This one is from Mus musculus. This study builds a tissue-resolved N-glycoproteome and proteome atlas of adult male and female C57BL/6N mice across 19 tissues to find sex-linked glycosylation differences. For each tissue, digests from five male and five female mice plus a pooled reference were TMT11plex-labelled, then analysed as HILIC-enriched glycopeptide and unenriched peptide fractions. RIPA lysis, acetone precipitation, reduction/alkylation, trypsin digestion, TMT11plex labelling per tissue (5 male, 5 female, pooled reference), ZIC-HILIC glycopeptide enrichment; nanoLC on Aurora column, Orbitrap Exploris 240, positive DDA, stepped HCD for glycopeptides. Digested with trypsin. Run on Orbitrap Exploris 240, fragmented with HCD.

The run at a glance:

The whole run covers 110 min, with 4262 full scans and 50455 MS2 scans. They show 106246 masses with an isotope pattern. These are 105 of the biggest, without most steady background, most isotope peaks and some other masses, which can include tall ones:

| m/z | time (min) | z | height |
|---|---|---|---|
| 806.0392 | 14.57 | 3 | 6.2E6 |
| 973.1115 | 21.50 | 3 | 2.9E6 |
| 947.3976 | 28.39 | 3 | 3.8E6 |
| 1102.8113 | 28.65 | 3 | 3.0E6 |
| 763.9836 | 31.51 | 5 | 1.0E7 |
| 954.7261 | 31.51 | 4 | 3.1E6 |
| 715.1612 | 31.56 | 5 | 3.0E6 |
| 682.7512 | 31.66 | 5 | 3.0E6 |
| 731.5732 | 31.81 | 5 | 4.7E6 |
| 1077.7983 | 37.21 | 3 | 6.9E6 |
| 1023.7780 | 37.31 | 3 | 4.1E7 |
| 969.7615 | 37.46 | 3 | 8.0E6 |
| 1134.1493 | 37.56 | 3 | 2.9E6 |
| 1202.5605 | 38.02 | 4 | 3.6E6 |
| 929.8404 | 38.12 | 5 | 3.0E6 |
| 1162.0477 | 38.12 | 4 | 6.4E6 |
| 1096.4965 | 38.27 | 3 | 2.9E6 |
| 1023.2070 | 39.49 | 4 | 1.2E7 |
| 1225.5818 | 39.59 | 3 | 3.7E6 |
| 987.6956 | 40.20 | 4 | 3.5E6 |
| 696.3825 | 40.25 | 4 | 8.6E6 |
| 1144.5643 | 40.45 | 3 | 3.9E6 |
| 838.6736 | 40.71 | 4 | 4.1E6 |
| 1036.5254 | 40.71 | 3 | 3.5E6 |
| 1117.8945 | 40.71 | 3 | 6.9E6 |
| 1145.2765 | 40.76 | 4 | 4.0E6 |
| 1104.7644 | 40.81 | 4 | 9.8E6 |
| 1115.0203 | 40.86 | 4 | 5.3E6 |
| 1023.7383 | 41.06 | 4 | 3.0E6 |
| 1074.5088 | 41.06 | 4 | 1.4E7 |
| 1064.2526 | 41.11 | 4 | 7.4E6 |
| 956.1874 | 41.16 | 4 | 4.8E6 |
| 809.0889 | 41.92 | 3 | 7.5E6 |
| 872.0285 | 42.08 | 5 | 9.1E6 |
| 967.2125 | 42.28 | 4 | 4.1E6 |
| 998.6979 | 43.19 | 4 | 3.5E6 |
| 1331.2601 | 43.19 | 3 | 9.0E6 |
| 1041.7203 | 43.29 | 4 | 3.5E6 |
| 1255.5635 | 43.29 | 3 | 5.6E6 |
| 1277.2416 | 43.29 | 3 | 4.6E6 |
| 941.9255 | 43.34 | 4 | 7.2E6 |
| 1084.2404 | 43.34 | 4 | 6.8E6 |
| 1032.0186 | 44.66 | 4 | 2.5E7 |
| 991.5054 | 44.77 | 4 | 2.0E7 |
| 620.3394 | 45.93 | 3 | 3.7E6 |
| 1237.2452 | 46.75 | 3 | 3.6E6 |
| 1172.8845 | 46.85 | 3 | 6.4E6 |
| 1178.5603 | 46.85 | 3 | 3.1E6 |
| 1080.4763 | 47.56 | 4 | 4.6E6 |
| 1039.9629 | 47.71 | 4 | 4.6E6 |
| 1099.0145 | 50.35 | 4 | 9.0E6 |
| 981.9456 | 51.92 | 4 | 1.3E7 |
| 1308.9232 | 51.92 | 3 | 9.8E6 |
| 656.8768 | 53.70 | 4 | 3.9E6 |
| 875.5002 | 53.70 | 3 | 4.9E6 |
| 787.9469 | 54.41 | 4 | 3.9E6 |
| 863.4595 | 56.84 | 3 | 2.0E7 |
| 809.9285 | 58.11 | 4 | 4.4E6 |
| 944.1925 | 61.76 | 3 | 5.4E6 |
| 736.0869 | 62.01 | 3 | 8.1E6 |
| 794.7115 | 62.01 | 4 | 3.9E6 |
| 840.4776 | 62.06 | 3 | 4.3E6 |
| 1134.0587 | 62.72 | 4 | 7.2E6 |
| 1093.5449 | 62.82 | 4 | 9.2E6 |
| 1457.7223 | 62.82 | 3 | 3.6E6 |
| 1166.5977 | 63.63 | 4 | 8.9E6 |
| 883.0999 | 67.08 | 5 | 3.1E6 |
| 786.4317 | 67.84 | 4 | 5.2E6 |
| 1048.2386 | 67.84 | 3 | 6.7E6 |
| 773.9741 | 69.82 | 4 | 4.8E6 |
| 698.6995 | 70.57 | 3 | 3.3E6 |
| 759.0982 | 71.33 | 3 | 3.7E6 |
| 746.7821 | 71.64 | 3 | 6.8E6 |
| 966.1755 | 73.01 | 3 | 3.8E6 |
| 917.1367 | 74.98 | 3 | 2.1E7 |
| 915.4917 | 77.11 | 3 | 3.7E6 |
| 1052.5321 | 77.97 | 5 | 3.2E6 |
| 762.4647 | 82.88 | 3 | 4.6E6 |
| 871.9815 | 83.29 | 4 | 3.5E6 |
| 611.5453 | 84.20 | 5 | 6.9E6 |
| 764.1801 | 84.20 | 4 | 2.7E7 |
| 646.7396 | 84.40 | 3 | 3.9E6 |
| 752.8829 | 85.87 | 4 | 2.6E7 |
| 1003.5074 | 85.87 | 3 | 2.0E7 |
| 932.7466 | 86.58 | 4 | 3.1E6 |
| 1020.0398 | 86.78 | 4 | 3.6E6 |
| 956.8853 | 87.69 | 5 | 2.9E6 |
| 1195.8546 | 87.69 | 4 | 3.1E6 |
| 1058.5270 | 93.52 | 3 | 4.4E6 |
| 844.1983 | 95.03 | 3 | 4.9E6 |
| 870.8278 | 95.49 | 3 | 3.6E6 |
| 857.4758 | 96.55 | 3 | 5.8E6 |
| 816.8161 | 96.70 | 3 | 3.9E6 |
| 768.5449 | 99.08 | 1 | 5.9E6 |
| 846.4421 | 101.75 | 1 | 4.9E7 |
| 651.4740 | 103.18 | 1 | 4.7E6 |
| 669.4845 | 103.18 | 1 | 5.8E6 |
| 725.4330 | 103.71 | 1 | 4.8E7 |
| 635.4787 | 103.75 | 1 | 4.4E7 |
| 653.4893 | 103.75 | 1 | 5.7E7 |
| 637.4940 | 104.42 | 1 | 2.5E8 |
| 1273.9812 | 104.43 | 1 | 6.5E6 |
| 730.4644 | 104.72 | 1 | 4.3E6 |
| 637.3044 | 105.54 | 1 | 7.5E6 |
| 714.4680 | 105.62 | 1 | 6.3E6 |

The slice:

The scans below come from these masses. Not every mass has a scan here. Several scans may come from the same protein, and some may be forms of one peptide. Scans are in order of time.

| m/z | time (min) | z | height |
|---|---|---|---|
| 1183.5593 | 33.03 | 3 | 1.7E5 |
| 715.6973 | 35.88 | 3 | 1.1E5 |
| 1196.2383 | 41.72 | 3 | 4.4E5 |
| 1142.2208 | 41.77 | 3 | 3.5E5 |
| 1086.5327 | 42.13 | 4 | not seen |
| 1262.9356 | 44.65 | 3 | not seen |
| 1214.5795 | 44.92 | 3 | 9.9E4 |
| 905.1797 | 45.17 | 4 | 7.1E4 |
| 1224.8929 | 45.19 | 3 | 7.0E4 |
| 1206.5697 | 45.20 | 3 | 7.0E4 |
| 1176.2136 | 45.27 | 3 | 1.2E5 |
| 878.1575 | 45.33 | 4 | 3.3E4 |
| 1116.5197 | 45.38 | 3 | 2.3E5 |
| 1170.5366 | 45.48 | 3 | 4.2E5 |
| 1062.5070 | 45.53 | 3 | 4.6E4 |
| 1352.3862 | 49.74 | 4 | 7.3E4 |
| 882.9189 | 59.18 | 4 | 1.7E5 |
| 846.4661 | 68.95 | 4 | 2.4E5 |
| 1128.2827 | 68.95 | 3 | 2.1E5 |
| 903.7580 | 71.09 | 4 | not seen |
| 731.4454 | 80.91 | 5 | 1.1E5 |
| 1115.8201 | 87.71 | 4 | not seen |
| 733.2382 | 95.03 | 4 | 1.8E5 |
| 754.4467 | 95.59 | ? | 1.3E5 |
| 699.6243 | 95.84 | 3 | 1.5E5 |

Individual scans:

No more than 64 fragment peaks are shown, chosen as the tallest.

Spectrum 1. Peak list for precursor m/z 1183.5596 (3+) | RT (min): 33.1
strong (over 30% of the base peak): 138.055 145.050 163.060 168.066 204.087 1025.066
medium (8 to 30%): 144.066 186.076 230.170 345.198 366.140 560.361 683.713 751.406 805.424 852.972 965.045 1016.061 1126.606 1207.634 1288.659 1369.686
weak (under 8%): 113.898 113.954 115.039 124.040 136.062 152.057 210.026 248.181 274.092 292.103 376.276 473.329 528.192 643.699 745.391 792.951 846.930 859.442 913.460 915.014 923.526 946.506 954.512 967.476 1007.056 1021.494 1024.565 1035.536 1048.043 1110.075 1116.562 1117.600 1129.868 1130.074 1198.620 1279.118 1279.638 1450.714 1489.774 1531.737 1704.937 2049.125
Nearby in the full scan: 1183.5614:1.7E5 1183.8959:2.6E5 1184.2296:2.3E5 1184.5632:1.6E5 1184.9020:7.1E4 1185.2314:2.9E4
Sequences that fit: no confident match

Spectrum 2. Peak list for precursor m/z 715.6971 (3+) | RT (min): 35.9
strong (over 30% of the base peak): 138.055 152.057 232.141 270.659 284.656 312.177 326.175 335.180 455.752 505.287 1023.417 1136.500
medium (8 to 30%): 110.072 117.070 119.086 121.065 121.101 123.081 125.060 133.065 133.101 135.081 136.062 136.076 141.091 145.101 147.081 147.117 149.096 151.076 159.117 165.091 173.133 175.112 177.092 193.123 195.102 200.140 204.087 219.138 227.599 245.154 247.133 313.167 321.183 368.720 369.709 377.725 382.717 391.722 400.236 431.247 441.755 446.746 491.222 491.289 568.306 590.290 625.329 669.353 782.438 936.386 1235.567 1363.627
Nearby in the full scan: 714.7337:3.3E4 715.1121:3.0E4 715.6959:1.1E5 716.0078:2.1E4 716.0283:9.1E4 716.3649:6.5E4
Sequences that fit:
1) (+229.16)-GGSHTIQVISGC(+57.02)EVGSDGR (0.99)
Protein: H-2 class I histocompatibility antigen, K-B alpha chain (H2-K1, P01901)
Annotated peaks: {"455.752": "b7++", "335.180": "b5++", "1023.417": "y10", "326.175": "b5-H2O++", "232.141": "y2", "284.656": "b4++", "1136.500": "y11", "505.287": "b8++", "382.717": "b6-H2O++", "568.306": "b4", "936.386": "y9", "669.353": "b5", "391.722": "b6++", "446.746": "b7-H2O++", "1235.567": "y12", "110.072": "immonium H", "590.290": "y6", "431.247": "b3", "782.438": "b6", "1363.627": "y13", "491.222": "y5"}

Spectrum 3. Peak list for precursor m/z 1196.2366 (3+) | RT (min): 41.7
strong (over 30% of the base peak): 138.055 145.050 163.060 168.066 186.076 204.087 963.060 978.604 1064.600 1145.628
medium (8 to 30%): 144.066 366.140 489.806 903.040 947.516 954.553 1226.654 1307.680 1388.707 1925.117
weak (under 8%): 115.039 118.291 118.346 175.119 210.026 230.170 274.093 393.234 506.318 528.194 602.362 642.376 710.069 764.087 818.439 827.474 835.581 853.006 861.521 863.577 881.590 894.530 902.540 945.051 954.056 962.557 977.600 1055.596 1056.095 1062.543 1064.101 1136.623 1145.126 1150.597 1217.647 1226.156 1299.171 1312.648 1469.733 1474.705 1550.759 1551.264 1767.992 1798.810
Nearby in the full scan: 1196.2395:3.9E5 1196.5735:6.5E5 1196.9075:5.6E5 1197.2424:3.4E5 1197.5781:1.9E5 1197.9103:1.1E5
Sequences that fit:
1) (+229.16)-YLK(+229.16)NGNATLLR with an N-glycan of about 1865 Da, composition not settled, taking the precursor as the M+1 isotope peak (0.90)
Protein: H-2 class I histocompatibility antigen, K-B alpha chain (H2-K1, P01901) (or a close relative)
Annotated peaks: {"138.055": "ox HexNAc fragment", "204.087": "ox HexNAc", "168.066": "ox HexNAc-2H2O", "186.076": "ox HexNAc-H2O", "366.140": "ox HexHexNAc", "144.066": "ox HexNAc fragment", "175.119": "y1", "230.170": "intact tag", "863.577": "b3", "393.234": "b1", "1064.101": "Y2++", "1145.126": "Y3++", "506.318": "b2", "1226.156": "Y4++", "835.581": "a3", "528.194": "ox Hex2HexNAc"}

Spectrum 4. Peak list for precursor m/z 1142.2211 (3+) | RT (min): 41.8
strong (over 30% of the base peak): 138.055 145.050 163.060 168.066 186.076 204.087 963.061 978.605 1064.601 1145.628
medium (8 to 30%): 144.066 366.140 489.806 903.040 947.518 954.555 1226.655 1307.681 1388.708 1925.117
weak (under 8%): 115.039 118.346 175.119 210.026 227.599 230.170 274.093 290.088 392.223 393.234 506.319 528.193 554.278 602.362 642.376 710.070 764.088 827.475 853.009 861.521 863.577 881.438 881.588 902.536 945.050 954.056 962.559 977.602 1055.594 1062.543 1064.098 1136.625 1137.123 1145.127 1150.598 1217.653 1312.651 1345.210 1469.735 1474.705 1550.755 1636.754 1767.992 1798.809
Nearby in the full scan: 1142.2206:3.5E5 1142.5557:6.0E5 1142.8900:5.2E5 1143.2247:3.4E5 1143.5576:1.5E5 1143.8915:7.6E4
Sequences that fit: not identified

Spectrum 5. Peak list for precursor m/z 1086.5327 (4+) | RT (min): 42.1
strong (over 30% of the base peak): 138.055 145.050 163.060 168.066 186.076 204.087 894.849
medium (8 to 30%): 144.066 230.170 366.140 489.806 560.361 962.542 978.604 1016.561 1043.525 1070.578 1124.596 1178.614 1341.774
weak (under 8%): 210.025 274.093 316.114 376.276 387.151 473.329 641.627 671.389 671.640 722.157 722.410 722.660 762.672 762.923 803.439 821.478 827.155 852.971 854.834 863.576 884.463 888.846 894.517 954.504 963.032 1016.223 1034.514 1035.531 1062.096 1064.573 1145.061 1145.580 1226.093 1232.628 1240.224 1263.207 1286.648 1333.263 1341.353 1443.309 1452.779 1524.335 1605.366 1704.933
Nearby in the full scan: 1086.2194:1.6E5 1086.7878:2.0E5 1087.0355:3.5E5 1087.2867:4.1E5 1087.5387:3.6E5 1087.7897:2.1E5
Sequences that fit:
1) (+229.16)-YLK(+229.16)NGN(+1864.63)ATLLRTDSPK(+229.16) (0.90)
Protein: H-2 class I histocompatibility antigen, K-B alpha chain (H2-K1, P01901) (or a close relative)
Annotated peaks: {"138.055": "ox HexNAc fragment", "204.087": "ox HexNAc", "168.066": "ox HexNAc-2H2O", "186.076": "ox HexNAc-H2O", "366.140": "ox HexHexNAc", "144.066": "ox HexNAc fragment", "560.361": "y3", "230.170": "intact tag", "894.517": "Y1+++", "1016.223": "Y3+++", "863.576": "b3", "376.276": "y1", "473.329": "y2"}

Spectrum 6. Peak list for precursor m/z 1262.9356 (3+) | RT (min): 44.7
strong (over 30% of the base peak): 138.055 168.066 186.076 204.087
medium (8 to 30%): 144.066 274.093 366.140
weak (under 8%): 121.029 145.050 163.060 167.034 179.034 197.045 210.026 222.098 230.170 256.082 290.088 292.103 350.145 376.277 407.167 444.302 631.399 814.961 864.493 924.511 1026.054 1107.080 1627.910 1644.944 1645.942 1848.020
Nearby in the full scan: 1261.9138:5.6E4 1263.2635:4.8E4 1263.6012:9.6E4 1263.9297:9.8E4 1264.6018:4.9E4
Sequences that fit:
1) (+229.16)-TLLGYYNQSK(+229.16) carrying about 2142 Da of N-glycan of unsettled composition (0.90)
Protein: H-2 class I histocompatibility antigen, K-B alpha chain (H2-K1, P01901)
Annotated peaks: {"204.087": "ox HexNAc", "138.055": "ox HexNAc fragment", "186.076": "ox HexNAc-H2O", "168.066": "ox HexNAc-2H2O", "144.066": "ox HexNAc fragment", "366.140": "ox HexHexNAc", "274.093": "ox NeuAc-H2O", "924.511": "Y1++", "1848.020": "Y1", "230.170": "intact tag", "292.103": "ox NeuAc", "376.277": "y1", "1026.054": "Y2++", "1645.942": "Y0 iso1", "1644.944": "Y0", "444.302": "b2", "1107.080": "Y3++"}

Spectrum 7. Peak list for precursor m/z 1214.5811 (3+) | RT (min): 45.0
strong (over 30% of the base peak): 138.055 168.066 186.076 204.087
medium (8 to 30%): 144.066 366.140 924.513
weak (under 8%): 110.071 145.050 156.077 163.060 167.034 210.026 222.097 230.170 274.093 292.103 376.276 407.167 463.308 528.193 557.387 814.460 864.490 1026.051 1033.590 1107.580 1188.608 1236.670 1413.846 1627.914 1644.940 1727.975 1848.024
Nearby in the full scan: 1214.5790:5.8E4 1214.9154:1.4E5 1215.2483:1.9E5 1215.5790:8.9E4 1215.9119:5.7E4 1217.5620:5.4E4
Sequences that fit:
1) (+229.16)-TLLGYYNQSK(+229.16) carrying about 1997 Da of N-glycan of unsettled composition (0.90)
Protein: H-2 class I histocompatibility antigen, K-B alpha chain (H2-K1, P01901)
Annotated peaks: {"204.087": "ox HexNAc", "138.055": "ox HexNAc fragment", "186.076": "ox HexNAc-H2O", "168.066": "ox HexNAc-2H2O", "144.066": "ox HexNAc fragment", "366.140": "ox HexHexNAc", "924.513": "Y1++", "1848.024": "Y1", "1026.051": "Y2++", "230.170": "intact tag", "1644.940": "Y0", "376.276": "y1", "463.308": "y2", "557.387": "b3", "528.193": "ox Hex2HexNAc"}

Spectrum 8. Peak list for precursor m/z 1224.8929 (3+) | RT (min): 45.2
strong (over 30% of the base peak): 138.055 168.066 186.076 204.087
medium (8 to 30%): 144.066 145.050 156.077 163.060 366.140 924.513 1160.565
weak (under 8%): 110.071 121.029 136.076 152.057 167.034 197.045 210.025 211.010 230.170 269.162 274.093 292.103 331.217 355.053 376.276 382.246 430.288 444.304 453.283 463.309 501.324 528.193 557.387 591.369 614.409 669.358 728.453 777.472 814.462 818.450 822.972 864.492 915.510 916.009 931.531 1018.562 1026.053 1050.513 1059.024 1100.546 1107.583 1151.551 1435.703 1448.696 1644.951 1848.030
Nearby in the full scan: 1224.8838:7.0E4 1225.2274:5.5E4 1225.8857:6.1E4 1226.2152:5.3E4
Sequences that fit:
1) (+229.16)-TLLGYYNQSK(+229.16) plus an N-glycan near 2027 Da; its composition is open, taking the precursor as the M+1 isotope peak (0.90)
Protein: H-2 class I histocompatibility antigen, K-B alpha chain (H2-K1, P01901)
Annotated peaks: {"138.055": "ox HexNAc fragment", "204.087": "ox HexNAc", "168.066": "ox HexNAc-2H2O", "186.076": "ox HexNAc-H2O", "924.513": "Y1++", "366.140": "ox HexHexNAc", "144.066": "ox HexNAc fragment", "230.170": "intact tag", "822.972": "Y0++", "1026.053": "Y2++", "376.276": "y1", "557.387": "b3", "331.217": "b1", "463.309": "y2", "777.472": "b5", "444.304": "b2", "591.369": "y3", "136.076": "immonium Y", "1644.951": "Y0", "528.193": "ox Hex2HexNAc", "1848.030": "Y1", "614.409": "b4"}

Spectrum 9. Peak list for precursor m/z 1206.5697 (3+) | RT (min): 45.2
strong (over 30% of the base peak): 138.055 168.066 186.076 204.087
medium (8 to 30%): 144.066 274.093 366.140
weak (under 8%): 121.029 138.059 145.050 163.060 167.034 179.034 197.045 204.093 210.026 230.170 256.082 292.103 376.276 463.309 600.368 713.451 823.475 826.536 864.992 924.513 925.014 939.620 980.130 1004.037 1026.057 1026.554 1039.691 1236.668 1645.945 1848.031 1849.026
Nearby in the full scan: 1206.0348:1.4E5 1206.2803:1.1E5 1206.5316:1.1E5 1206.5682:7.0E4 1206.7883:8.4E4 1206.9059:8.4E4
Sequences that fit:
1) (+229.16)-TLLGYYNQSK(+229.16) carrying about 1972 Da of N-glycan of unsettled composition, taking the precursor as the M+1 isotope peak (0.90)
Protein: H-2 class I histocompatibility antigen, K-B alpha chain (H2-K1, P01901)
Annotated peaks: {"138.055": "ox HexNAc fragment", "204.087": "ox HexNAc", "186.076": "ox HexNAc-H2O", "168.066": "ox HexNAc-2H2O", "144.066": "ox HexNAc fragment", "366.140": "ox HexHexNAc", "925.014": "Y1++ iso1", "924.513": "Y1++", "463.309": "y2", "230.170": "intact tag", "1026.554": "Y2++ iso1", "1849.026": "Y1 iso1", "376.276": "y1", "1026.057": "Y2++", "1848.031": "Y1"}

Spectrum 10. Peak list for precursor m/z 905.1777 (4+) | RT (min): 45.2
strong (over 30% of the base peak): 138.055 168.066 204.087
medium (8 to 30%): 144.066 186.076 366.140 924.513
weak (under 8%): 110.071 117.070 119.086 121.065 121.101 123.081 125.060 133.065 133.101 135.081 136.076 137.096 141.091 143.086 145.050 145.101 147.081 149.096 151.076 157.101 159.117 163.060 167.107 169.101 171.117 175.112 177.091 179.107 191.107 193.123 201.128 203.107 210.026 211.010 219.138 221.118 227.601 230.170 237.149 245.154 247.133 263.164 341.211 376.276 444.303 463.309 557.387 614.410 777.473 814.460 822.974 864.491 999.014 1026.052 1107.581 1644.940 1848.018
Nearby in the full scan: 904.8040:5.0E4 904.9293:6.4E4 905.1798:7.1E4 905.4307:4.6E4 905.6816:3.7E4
Sequences that fit:
1) (+229.16)-TLLGYYNQSK(+229.16) carrying about 1972 Da of N-glycan of unsettled composition, taking the precursor as the M+1 isotope peak (0.90)
Protein: H-2 class I histocompatibility antigen, K-B alpha chain (H2-K1, P01901)
Annotated peaks: {"138.055": "ox HexNAc fragment", "204.087": "ox HexNAc", "168.066": "ox HexNAc-2H2O", "186.076": "ox HexNAc-H2O", "366.140": "ox HexHexNAc", "924.513": "Y1++", "144.066": "ox HexNAc fragment", "1026.052": "Y2++", "230.170": "intact tag", "822.974": "Y0++", "1848.018": "Y1", "376.276": "y1", "1644.940": "Y0", "463.309": "y2", "557.387": "b3", "136.076": "immonium Y", "444.303": "b2", "614.410": "b4", "777.473": "b5"}

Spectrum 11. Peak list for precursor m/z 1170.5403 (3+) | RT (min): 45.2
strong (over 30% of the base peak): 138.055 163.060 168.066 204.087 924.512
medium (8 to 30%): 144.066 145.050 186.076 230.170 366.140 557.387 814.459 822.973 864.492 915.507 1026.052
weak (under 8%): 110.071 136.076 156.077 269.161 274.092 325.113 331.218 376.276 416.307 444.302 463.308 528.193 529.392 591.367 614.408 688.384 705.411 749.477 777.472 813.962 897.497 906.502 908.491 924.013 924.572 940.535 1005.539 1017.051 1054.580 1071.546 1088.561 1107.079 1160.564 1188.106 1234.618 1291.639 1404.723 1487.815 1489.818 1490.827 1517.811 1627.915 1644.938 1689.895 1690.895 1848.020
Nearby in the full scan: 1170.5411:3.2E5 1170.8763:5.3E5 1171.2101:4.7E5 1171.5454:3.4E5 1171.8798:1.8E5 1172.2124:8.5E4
Sequences that fit:
1) (+229.16)-TLLGYYNQSK(+229.16), glycosylated (about 1865 Da of glycan, composition uncertain) (0.90)
Protein: H-2 class I histocompatibility antigen, K-B alpha chain (H2-K1, P01901)
Annotated peaks: {"924.512": "Y1++", "204.087": "ox HexNAc", "138.055": "ox HexNAc fragment", "168.066": "ox HexNAc-2H2O", "186.076": "ox HexNAc-H2O", "822.973": "Y0++", "1026.052": "Y2++", "366.140": "ox HexHexNAc", "144.066": "ox HexNAc fragment", "557.387": "b3", "230.170": "intact tag", "777.472": "b5", "444.302": "b2", "463.308": "y2", "614.408": "b4", "331.218": "b1", "1107.079": "Y3++", "376.276": "y1", "136.076": "immonium Y", "1644.938": "Y0", "591.367": "y3", "940.535": "b6", "1848.020": "Y1", "749.477": "a5", "1188.106": "Y4++", "1088.561": "y7", "528.193": "ox Hex2HexNAc", "705.411": "y4", "529.392": "a3", "416.307": "a2", "1054.580": "b7", "688.384": "y4-NH3"}

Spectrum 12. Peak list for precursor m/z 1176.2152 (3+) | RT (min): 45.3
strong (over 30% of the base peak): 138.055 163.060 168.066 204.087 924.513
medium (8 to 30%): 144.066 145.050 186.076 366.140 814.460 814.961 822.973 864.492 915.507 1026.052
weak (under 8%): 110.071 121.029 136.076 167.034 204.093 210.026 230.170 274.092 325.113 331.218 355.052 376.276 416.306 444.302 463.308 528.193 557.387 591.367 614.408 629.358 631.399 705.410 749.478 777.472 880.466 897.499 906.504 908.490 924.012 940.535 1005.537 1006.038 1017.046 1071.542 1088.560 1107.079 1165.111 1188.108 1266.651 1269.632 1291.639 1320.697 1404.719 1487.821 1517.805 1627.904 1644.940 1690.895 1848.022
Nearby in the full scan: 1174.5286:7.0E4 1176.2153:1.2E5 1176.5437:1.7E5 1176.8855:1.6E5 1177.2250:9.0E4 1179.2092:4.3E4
Sequences that fit:
1) (+229.16)-TLLGYYNQSK(+229.16) with an N-glycan of about 1882 Da, composition not settled (0.90)
Protein: H-2 class I histocompatibility antigen, K-B alpha chain (H2-K1, P01901)
Annotated peaks: {"204.087": "ox HexNAc", "924.513": "Y1++", "138.055": "ox HexNAc fragment", "168.066": "ox HexNAc-2H2O", "186.076": "ox HexNAc-H2O", "822.973": "Y0++", "366.140": "ox HexHexNAc", "144.066": "ox HexNAc fragment", "1026.052": "Y2++", "230.170": "intact tag", "557.387": "b3", "444.302": "b2", "1107.079": "Y3++", "614.408": "b4", "777.472": "b5", "463.308": "y2", "1848.022": "Y1", "376.276": "y1", "274.092": "ox NeuAc-H2O", "331.218": "b1", "1644.940": "Y0", "940.535": "b6", "136.076": "immonium Y", "528.193": "ox Hex2HexNAc", "1188.108": "Y4++", "591.367": "y3", "1088.560": "y7", "749.478": "a5", "705.410": "y4", "416.306": "a2"}

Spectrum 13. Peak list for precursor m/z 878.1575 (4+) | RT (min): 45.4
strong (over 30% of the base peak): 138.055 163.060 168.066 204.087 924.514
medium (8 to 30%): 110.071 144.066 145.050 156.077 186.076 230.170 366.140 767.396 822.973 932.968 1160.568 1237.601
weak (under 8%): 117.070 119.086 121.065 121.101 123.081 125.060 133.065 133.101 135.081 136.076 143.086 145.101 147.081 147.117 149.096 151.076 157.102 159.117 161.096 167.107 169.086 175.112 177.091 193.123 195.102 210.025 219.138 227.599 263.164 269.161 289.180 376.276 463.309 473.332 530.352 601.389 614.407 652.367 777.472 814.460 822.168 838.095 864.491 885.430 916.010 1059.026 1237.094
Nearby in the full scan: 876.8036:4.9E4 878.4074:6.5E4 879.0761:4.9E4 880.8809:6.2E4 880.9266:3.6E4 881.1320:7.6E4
Sequences that fit:
1) (+229.16)-TLLGYYNQSK(+229.16), glycosylated (about 1865 Da of glycan, composition uncertain) (0.90)
Protein: H-2 class I histocompatibility antigen, K-B alpha chain (H2-K1, P01901)
Annotated peaks: {"204.087": "ox HexNAc", "138.055": "ox HexNAc fragment", "168.066": "ox HexNAc-2H2O", "924.514": "Y1++", "186.076": "ox HexNAc-H2O", "366.140": "ox HexHexNAc", "822.973": "Y0++", "230.170": "intact tag", "144.066": "ox HexNAc fragment", "136.076": "immonium Y", "376.276": "y1", "463.309": "y2", "777.472": "b5", "614.407": "b4"}

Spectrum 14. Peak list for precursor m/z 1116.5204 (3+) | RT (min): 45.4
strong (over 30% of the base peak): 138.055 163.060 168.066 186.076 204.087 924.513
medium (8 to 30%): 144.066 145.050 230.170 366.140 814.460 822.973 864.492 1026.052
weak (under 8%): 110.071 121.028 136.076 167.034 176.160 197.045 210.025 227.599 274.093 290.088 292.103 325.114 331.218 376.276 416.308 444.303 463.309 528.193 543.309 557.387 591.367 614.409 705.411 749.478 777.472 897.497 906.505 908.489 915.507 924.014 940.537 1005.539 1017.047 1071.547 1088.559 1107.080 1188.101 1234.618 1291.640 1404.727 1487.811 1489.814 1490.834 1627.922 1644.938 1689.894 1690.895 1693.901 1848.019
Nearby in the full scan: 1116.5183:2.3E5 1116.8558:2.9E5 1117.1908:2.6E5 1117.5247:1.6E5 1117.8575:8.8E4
Sequences that fit:
1) (+229.16)-TLLGYYNQSK(+229.16) with an N-glycan of about 1703 Da, composition not settled (0.90)
Protein: H-2 class I histocompatibility antigen, K-B alpha chain (H2-K1, P01901)
Annotated peaks: {"138.055": "ox HexNAc fragment", "204.087": "ox HexNAc", "924.513": "Y1++", "168.066": "ox HexNAc-2H2O", "186.076": "ox HexNAc-H2O", "822.973": "Y0++", "144.066": "ox HexNAc fragment", "366.140": "ox HexHexNAc", "230.170": "intact tag", "1026.052": "Y2++", "557.387": "b3", "444.303": "b2", "777.472": "b5", "463.309": "y2", "614.409": "b4", "376.276": "y1", "331.218": "b1", "1107.080": "Y3++", "1848.019": "Y1", "1644.938": "Y0", "136.076": "immonium Y", "940.537": "b6", "591.367": "y3", "528.193": "ox Hex2HexNAc", "749.478": "a5", "1088.559": "y7", "1188.101": "Y4++", "705.411": "y4", "416.308": "a2"}

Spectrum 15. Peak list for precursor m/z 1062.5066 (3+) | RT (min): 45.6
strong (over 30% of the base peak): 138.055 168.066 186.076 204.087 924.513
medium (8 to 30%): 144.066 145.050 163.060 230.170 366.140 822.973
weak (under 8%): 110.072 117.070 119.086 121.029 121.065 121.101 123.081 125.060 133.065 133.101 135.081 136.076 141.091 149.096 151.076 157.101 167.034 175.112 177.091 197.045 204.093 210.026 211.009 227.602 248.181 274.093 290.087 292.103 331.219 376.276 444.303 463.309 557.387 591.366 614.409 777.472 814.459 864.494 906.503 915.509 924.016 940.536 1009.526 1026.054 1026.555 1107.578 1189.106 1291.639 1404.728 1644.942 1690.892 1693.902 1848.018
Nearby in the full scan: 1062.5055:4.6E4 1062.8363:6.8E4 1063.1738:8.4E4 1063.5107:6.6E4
Sequences that fit:
1) (+229.16)-TLLGYYNQSK(+229.16), glycosylated (about 1541 Da of glycan, composition uncertain) (0.90)
Protein: H-2 class I histocompatibility antigen, K-B alpha chain (H2-K1, P01901)
Annotated peaks: {"138.055": "ox HexNAc fragment", "204.087": "ox HexNAc", "924.513": "Y1++", "168.066": "ox HexNAc-2H2O", "186.076": "ox HexNAc-H2O", "366.140": "ox HexHexNAc", "144.066": "ox HexNAc fragment", "822.973": "Y0++", "230.170": "intact tag", "1026.555": "Y2++ iso1", "557.387": "b3", "444.303": "b2", "376.276": "y1", "777.472": "b5", "614.409": "b4", "463.309": "y2", "1026.054": "Y2++", "331.219": "b1", "136.076": "immonium Y", "1644.942": "Y0", "1848.018": "Y1", "940.536": "b6", "591.366": "y3"}

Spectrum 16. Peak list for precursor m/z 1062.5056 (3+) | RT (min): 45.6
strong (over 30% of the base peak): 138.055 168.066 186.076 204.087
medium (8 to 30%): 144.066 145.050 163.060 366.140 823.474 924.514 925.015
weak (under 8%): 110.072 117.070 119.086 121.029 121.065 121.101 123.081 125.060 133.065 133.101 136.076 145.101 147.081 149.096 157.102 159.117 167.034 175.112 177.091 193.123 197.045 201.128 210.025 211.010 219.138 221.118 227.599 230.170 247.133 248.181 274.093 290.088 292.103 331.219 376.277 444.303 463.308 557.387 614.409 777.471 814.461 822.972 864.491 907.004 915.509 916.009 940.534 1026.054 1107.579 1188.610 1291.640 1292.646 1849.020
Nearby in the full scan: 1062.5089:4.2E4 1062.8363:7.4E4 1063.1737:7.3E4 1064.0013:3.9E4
Sequences that fit:
1) (+229.16)-TLLGYYNQSK(+229.16) plus an N-glycan near 1541 Da; its composition is open (0.90)
Protein: H-2 class I histocompatibility antigen, K-B alpha chain (H2-K1, P01901)
Annotated peaks: {"138.055": "ox HexNAc fragment", "204.087": "ox HexNAc", "168.066": "ox HexNAc-2H2O", "186.076": "ox HexNAc-H2O", "925.015": "Y1++ iso1", "924.514": "Y1++", "144.066": "ox HexNAc fragment", "366.140": "ox HexHexNAc", "823.474": "Y0++ iso1", "230.170": "intact tag", "822.972": "Y0++", "1026.054": "Y2++", "376.277": "y1", "557.387": "b3", "614.409": "b4", "463.308": "y2", "136.076": "immonium Y", "444.303": "b2", "777.471": "b5", "331.219": "b1", "940.534": "b6"}

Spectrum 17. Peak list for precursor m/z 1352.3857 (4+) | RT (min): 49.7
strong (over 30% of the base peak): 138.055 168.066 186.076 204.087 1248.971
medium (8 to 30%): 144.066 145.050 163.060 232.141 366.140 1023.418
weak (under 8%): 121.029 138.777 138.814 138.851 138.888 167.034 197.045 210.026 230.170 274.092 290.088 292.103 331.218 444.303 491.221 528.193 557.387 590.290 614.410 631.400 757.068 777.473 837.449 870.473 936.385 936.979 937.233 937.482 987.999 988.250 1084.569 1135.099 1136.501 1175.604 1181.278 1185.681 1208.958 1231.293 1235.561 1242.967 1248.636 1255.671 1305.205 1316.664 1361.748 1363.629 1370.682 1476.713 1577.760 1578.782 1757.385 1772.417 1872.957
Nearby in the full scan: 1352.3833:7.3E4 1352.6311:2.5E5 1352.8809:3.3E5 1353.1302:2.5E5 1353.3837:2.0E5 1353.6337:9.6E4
Sequences that fit:
1) (+229.16)-TLLGYYNQSK(+229.16)GGSHTIQVISGC(+57.02)EVGSDGR, glycosylated (about 1865 Da of glycan, composition uncertain) (0.90)
Protein: H-2 class I histocompatibility antigen, K-B alpha chain (H2-K1, P01901)
Annotated peaks: {"138.055": "ox HexNAc fragment", "204.087": "ox HexNAc", "168.066": "ox HexNAc-2H2O", "186.076": "ox HexNAc-H2O", "1248.971": "Y1+++", "366.140": "ox HexHexNAc", "144.066": "ox HexNAc fragment", "232.141": "y2", "1023.418": "y10", "1136.501": "y11", "1181.278": "Y0+++", "936.385": "y9", "1363.629": "y13", "1235.561": "y12", "1316.664": "Y2+++", "491.221": "y5", "230.170": "intact tag", "557.387": "b3", "590.290": "y6", "937.233": "Y1++++ iso1", "937.482": "Y1++++ iso2", "444.303": "b2", "1370.682": "Y3+++", "528.193": "ox Hex2HexNAc", "1872.957": "Y1++", "331.218": "b1", "1476.713": "y14", "777.473": "b5", "936.979": "Y1++++", "1577.760": "y15", "614.410": "b4"}

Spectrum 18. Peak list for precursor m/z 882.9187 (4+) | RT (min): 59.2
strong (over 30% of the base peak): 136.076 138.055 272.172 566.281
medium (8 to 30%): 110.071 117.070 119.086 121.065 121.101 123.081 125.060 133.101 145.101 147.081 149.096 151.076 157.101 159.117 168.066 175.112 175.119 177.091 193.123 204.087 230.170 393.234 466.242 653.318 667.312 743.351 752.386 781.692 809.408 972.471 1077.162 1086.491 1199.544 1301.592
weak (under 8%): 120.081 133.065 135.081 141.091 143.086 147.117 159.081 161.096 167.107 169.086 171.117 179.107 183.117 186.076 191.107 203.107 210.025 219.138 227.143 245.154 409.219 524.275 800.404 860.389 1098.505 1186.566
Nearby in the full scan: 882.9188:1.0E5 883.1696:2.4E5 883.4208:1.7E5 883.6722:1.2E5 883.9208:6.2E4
Sequences that fit:
1) (+229.16)-YMEVGYVDDTEFVRFDSDAENPRYEPR (0.99)
Protein: H-2 class I histocompatibility antigen, K-B alpha chain (H2-K1, P01901)
Annotated peaks: {"272.172": "y2", "566.281": "y9++", "136.076": "immonium Y", "653.318": "b3", "809.408": "b5", "230.170": "intact tag", "175.119": "y1", "1199.544": "b18++", "1086.491": "b25+++", "972.471": "b6", "743.351": "y18+++", "667.312": "y11++", "1301.592": "b9", "752.386": "b4", "393.234": "b1", "466.242": "y7++", "781.692": "y19+++", "1186.566": "b8", "1098.505": "b16++", "800.404": "y6-NH3", "120.081": "immonium F", "524.275": "b2", "409.219": "y6++"}

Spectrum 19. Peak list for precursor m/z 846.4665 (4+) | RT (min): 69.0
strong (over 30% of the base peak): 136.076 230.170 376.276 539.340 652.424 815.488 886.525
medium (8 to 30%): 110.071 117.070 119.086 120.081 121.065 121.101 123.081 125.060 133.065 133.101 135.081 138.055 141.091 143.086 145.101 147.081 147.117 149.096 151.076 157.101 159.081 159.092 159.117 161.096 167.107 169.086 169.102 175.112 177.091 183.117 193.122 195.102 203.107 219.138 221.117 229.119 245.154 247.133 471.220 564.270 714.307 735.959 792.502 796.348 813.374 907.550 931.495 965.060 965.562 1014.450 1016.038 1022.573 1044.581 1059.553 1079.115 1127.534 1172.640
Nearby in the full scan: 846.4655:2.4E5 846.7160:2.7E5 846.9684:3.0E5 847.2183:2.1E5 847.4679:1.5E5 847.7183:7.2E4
Sequences that fit:
1) VENQENVSNLVIDDTELK(+229.16)QVAYIYK(+229.16) (0.99)
Protein: Adenylyl cyclase-associated protein 1 (Cap1, P40124)
Annotated peaks: {"539.340": "y2", "230.170": "intact tag", "815.488": "y4", "886.525": "y5", "376.276": "y1", "136.076": "immonium Y", "652.424": "y3", "1079.115": "y14++", "1127.534": "b10", "1022.573": "y13++", "714.307": "b6", "813.374": "b7", "229.119": "b2", "1014.450": "b9", "965.562": "y12++ iso1", "735.959": "y8++", "907.550": "y11++", "796.348": "b7-NH3", "792.502": "y9++", "965.060": "y12++", "471.220": "b4"}

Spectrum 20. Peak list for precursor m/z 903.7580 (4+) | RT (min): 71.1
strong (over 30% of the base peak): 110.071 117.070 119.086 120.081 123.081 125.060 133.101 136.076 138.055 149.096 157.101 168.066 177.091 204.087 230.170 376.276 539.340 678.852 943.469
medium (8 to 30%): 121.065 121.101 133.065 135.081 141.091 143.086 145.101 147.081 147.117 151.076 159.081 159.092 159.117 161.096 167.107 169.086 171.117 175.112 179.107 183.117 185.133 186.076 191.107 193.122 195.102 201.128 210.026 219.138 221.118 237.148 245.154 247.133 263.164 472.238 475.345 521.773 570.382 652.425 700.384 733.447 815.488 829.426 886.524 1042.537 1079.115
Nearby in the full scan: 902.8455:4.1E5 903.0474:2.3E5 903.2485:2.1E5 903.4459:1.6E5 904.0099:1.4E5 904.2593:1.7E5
Against scan 19, the neutral mass is about 229.17 Da heavier. Shared peaks include that scan's y1, y2, y3, y4, y5 and y14++. Moved by the same mass: scan 19's b4 to 700.384, b6 to 943.469, b7 to 1042.537.
Sequences that fit:
1) (+229.16)-VENQENVSNLVIDDTELK(+229.16)QVAYIYK(+229.16) (0.90)
Protein: Adenylyl cyclase-associated protein 1 (Cap1, P40124)
Annotated peaks: {"376.276": "y1", "230.170": "intact tag", "136.076": "immonium Y", "943.469": "b6", "539.340": "y2", "1079.115": "y14++", "829.426": "b5", "815.488": "y4", "886.524": "y5", "700.384": "b4", "1042.537": "b7", "652.425": "y3"}

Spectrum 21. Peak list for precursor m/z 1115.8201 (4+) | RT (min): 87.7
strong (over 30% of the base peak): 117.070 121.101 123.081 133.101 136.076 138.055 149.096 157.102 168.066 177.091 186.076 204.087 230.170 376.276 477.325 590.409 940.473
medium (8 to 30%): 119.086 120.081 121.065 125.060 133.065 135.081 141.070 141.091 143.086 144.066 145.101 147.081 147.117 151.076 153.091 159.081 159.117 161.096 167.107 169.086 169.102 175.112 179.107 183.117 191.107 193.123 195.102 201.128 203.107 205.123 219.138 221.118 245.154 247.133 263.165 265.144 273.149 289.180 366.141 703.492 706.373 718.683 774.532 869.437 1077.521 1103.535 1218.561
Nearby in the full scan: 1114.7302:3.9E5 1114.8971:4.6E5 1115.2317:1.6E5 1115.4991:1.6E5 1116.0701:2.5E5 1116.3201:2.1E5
Sequences that fit:
1) (+229.16)-GYQQYAYDGC(+57.02)DYIALNEDLK(+229.16)TWTAADMAALITK(+229.16) (0.90)
Protein: H-2 class I histocompatibility antigen, K-B alpha chain (H2-K1, P01901)
Annotated peaks: {"477.325": "y2", "590.409": "y3", "136.076": "immonium Y", "376.276": "y1", "230.170": "intact tag", "940.473": "b6", "869.437": "b5", "703.492": "y4", "1103.535": "b7", "774.532": "y5", "706.373": "b4", "1218.561": "b8"}

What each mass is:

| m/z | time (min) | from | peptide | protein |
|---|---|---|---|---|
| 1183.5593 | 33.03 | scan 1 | unknown | - |
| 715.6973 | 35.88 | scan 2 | (+229.16)-GGSHTIQVISGC(+57.02)EVGSDGR | H2-K1 |
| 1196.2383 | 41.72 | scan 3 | (+229.16)-YLK(+229.16)NGNATLLR plus an N-glycan near 1865 Da; its composition is open, taking the precursor as the M+1 isotope peak | H2-K1 (or a close relative) |
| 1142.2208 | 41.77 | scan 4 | unknown | - |
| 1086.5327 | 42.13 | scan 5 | (+229.16)-YLK(+229.16)NGN(+1864.63)ATLLRTDSPK(+229.16) | H2-K1 (or a close relative) |
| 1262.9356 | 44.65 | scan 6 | (+229.16)-TLLGYYNQSK(+229.16), glycosylated (about 2142 Da of glycan, composition uncertain) | H2-K1 |
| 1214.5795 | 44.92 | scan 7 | (+229.16)-TLLGYYNQSK(+229.16) plus an N-glycan near 1997 Da; its composition is open | H2-K1 |
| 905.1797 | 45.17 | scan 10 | (+229.16)-TLLGYYNQSK(+229.16) carrying about 1972 Da of N-glycan of unsettled composition, taking the precursor as the M+1 isotope peak | H2-K1 |
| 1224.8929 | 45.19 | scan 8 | (+229.16)-TLLGYYNQSK(+229.16) plus an N-glycan near 2027 Da; its composition is open, taking the precursor as the M+1 isotope peak | H2-K1 |
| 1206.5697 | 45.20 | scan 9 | (+229.16)-TLLGYYNQSK(+229.16), glycosylated (about 1972 Da of glycan, composition uncertain), taking the precursor as the M+1 isotope peak | H2-K1 |
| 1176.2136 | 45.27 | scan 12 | (+229.16)-TLLGYYNQSK(+229.16) with an N-glycan of about 1882 Da, composition not settled | H2-K1 |
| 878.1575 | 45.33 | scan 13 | (+229.16)-TLLGYYNQSK(+229.16), glycosylated (about 1865 Da of glycan, composition uncertain) | H2-K1 |
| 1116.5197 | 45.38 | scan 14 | (+229.16)-TLLGYYNQSK(+229.16), glycosylated (about 1703 Da of glycan, composition uncertain) | H2-K1 |
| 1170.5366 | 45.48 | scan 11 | (+229.16)-TLLGYYNQSK(+229.16) plus an N-glycan near 1865 Da; its composition is open | H2-K1 |
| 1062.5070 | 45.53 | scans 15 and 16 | (+229.16)-TLLGYYNQSK(+229.16) with an N-glycan of about 1541 Da, composition not settled | H2-K1 |
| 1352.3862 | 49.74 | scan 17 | (+229.16)-TLLGYYNQSK(+229.16)GGSHTIQVISGC(+57.02)EVGSDGR carrying about 1865 Da of N-glycan of unsettled composition | H2-K1 |
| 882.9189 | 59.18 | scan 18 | (+229.16)-YMEVGYVDDTEFVRFDSDAENPRYEPR | H2-K1 |
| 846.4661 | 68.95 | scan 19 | VENQENVSNLVIDDTELK(+229.16)QVAYIYK(+229.16) | Cap1 |
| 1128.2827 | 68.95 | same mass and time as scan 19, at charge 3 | VENQENVSNLVIDDTELK(+229.16)QVAYIYK(+229.16) | Cap1 |
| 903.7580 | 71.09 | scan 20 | (+229.16)-VENQENVSNLVIDDTELK(+229.16)QVAYIYK(+229.16) | Cap1 |
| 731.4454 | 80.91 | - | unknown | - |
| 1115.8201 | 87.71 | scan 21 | (+229.16)-GYQQYAYDGC(+57.02)DYIALNEDLK(+229.16)TWTAADMAALITK(+229.16) | H2-K1 |
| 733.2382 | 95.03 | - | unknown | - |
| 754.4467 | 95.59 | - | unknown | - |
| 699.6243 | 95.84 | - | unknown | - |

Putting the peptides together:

- Scans 2, 3, 5, 6, 7, 8, 9, 10, 11, 12, 13, 14, 15, 16, 17, 18 and 21: 7 peptides of H-2 class I histocompatibility antigen, K-B alpha chain (H2-K1, P01901). These scans cover residues 43-69, 101-129, 133-165 and 192-207 of its 369 residues. 2 of the peptides could also come from a close relative.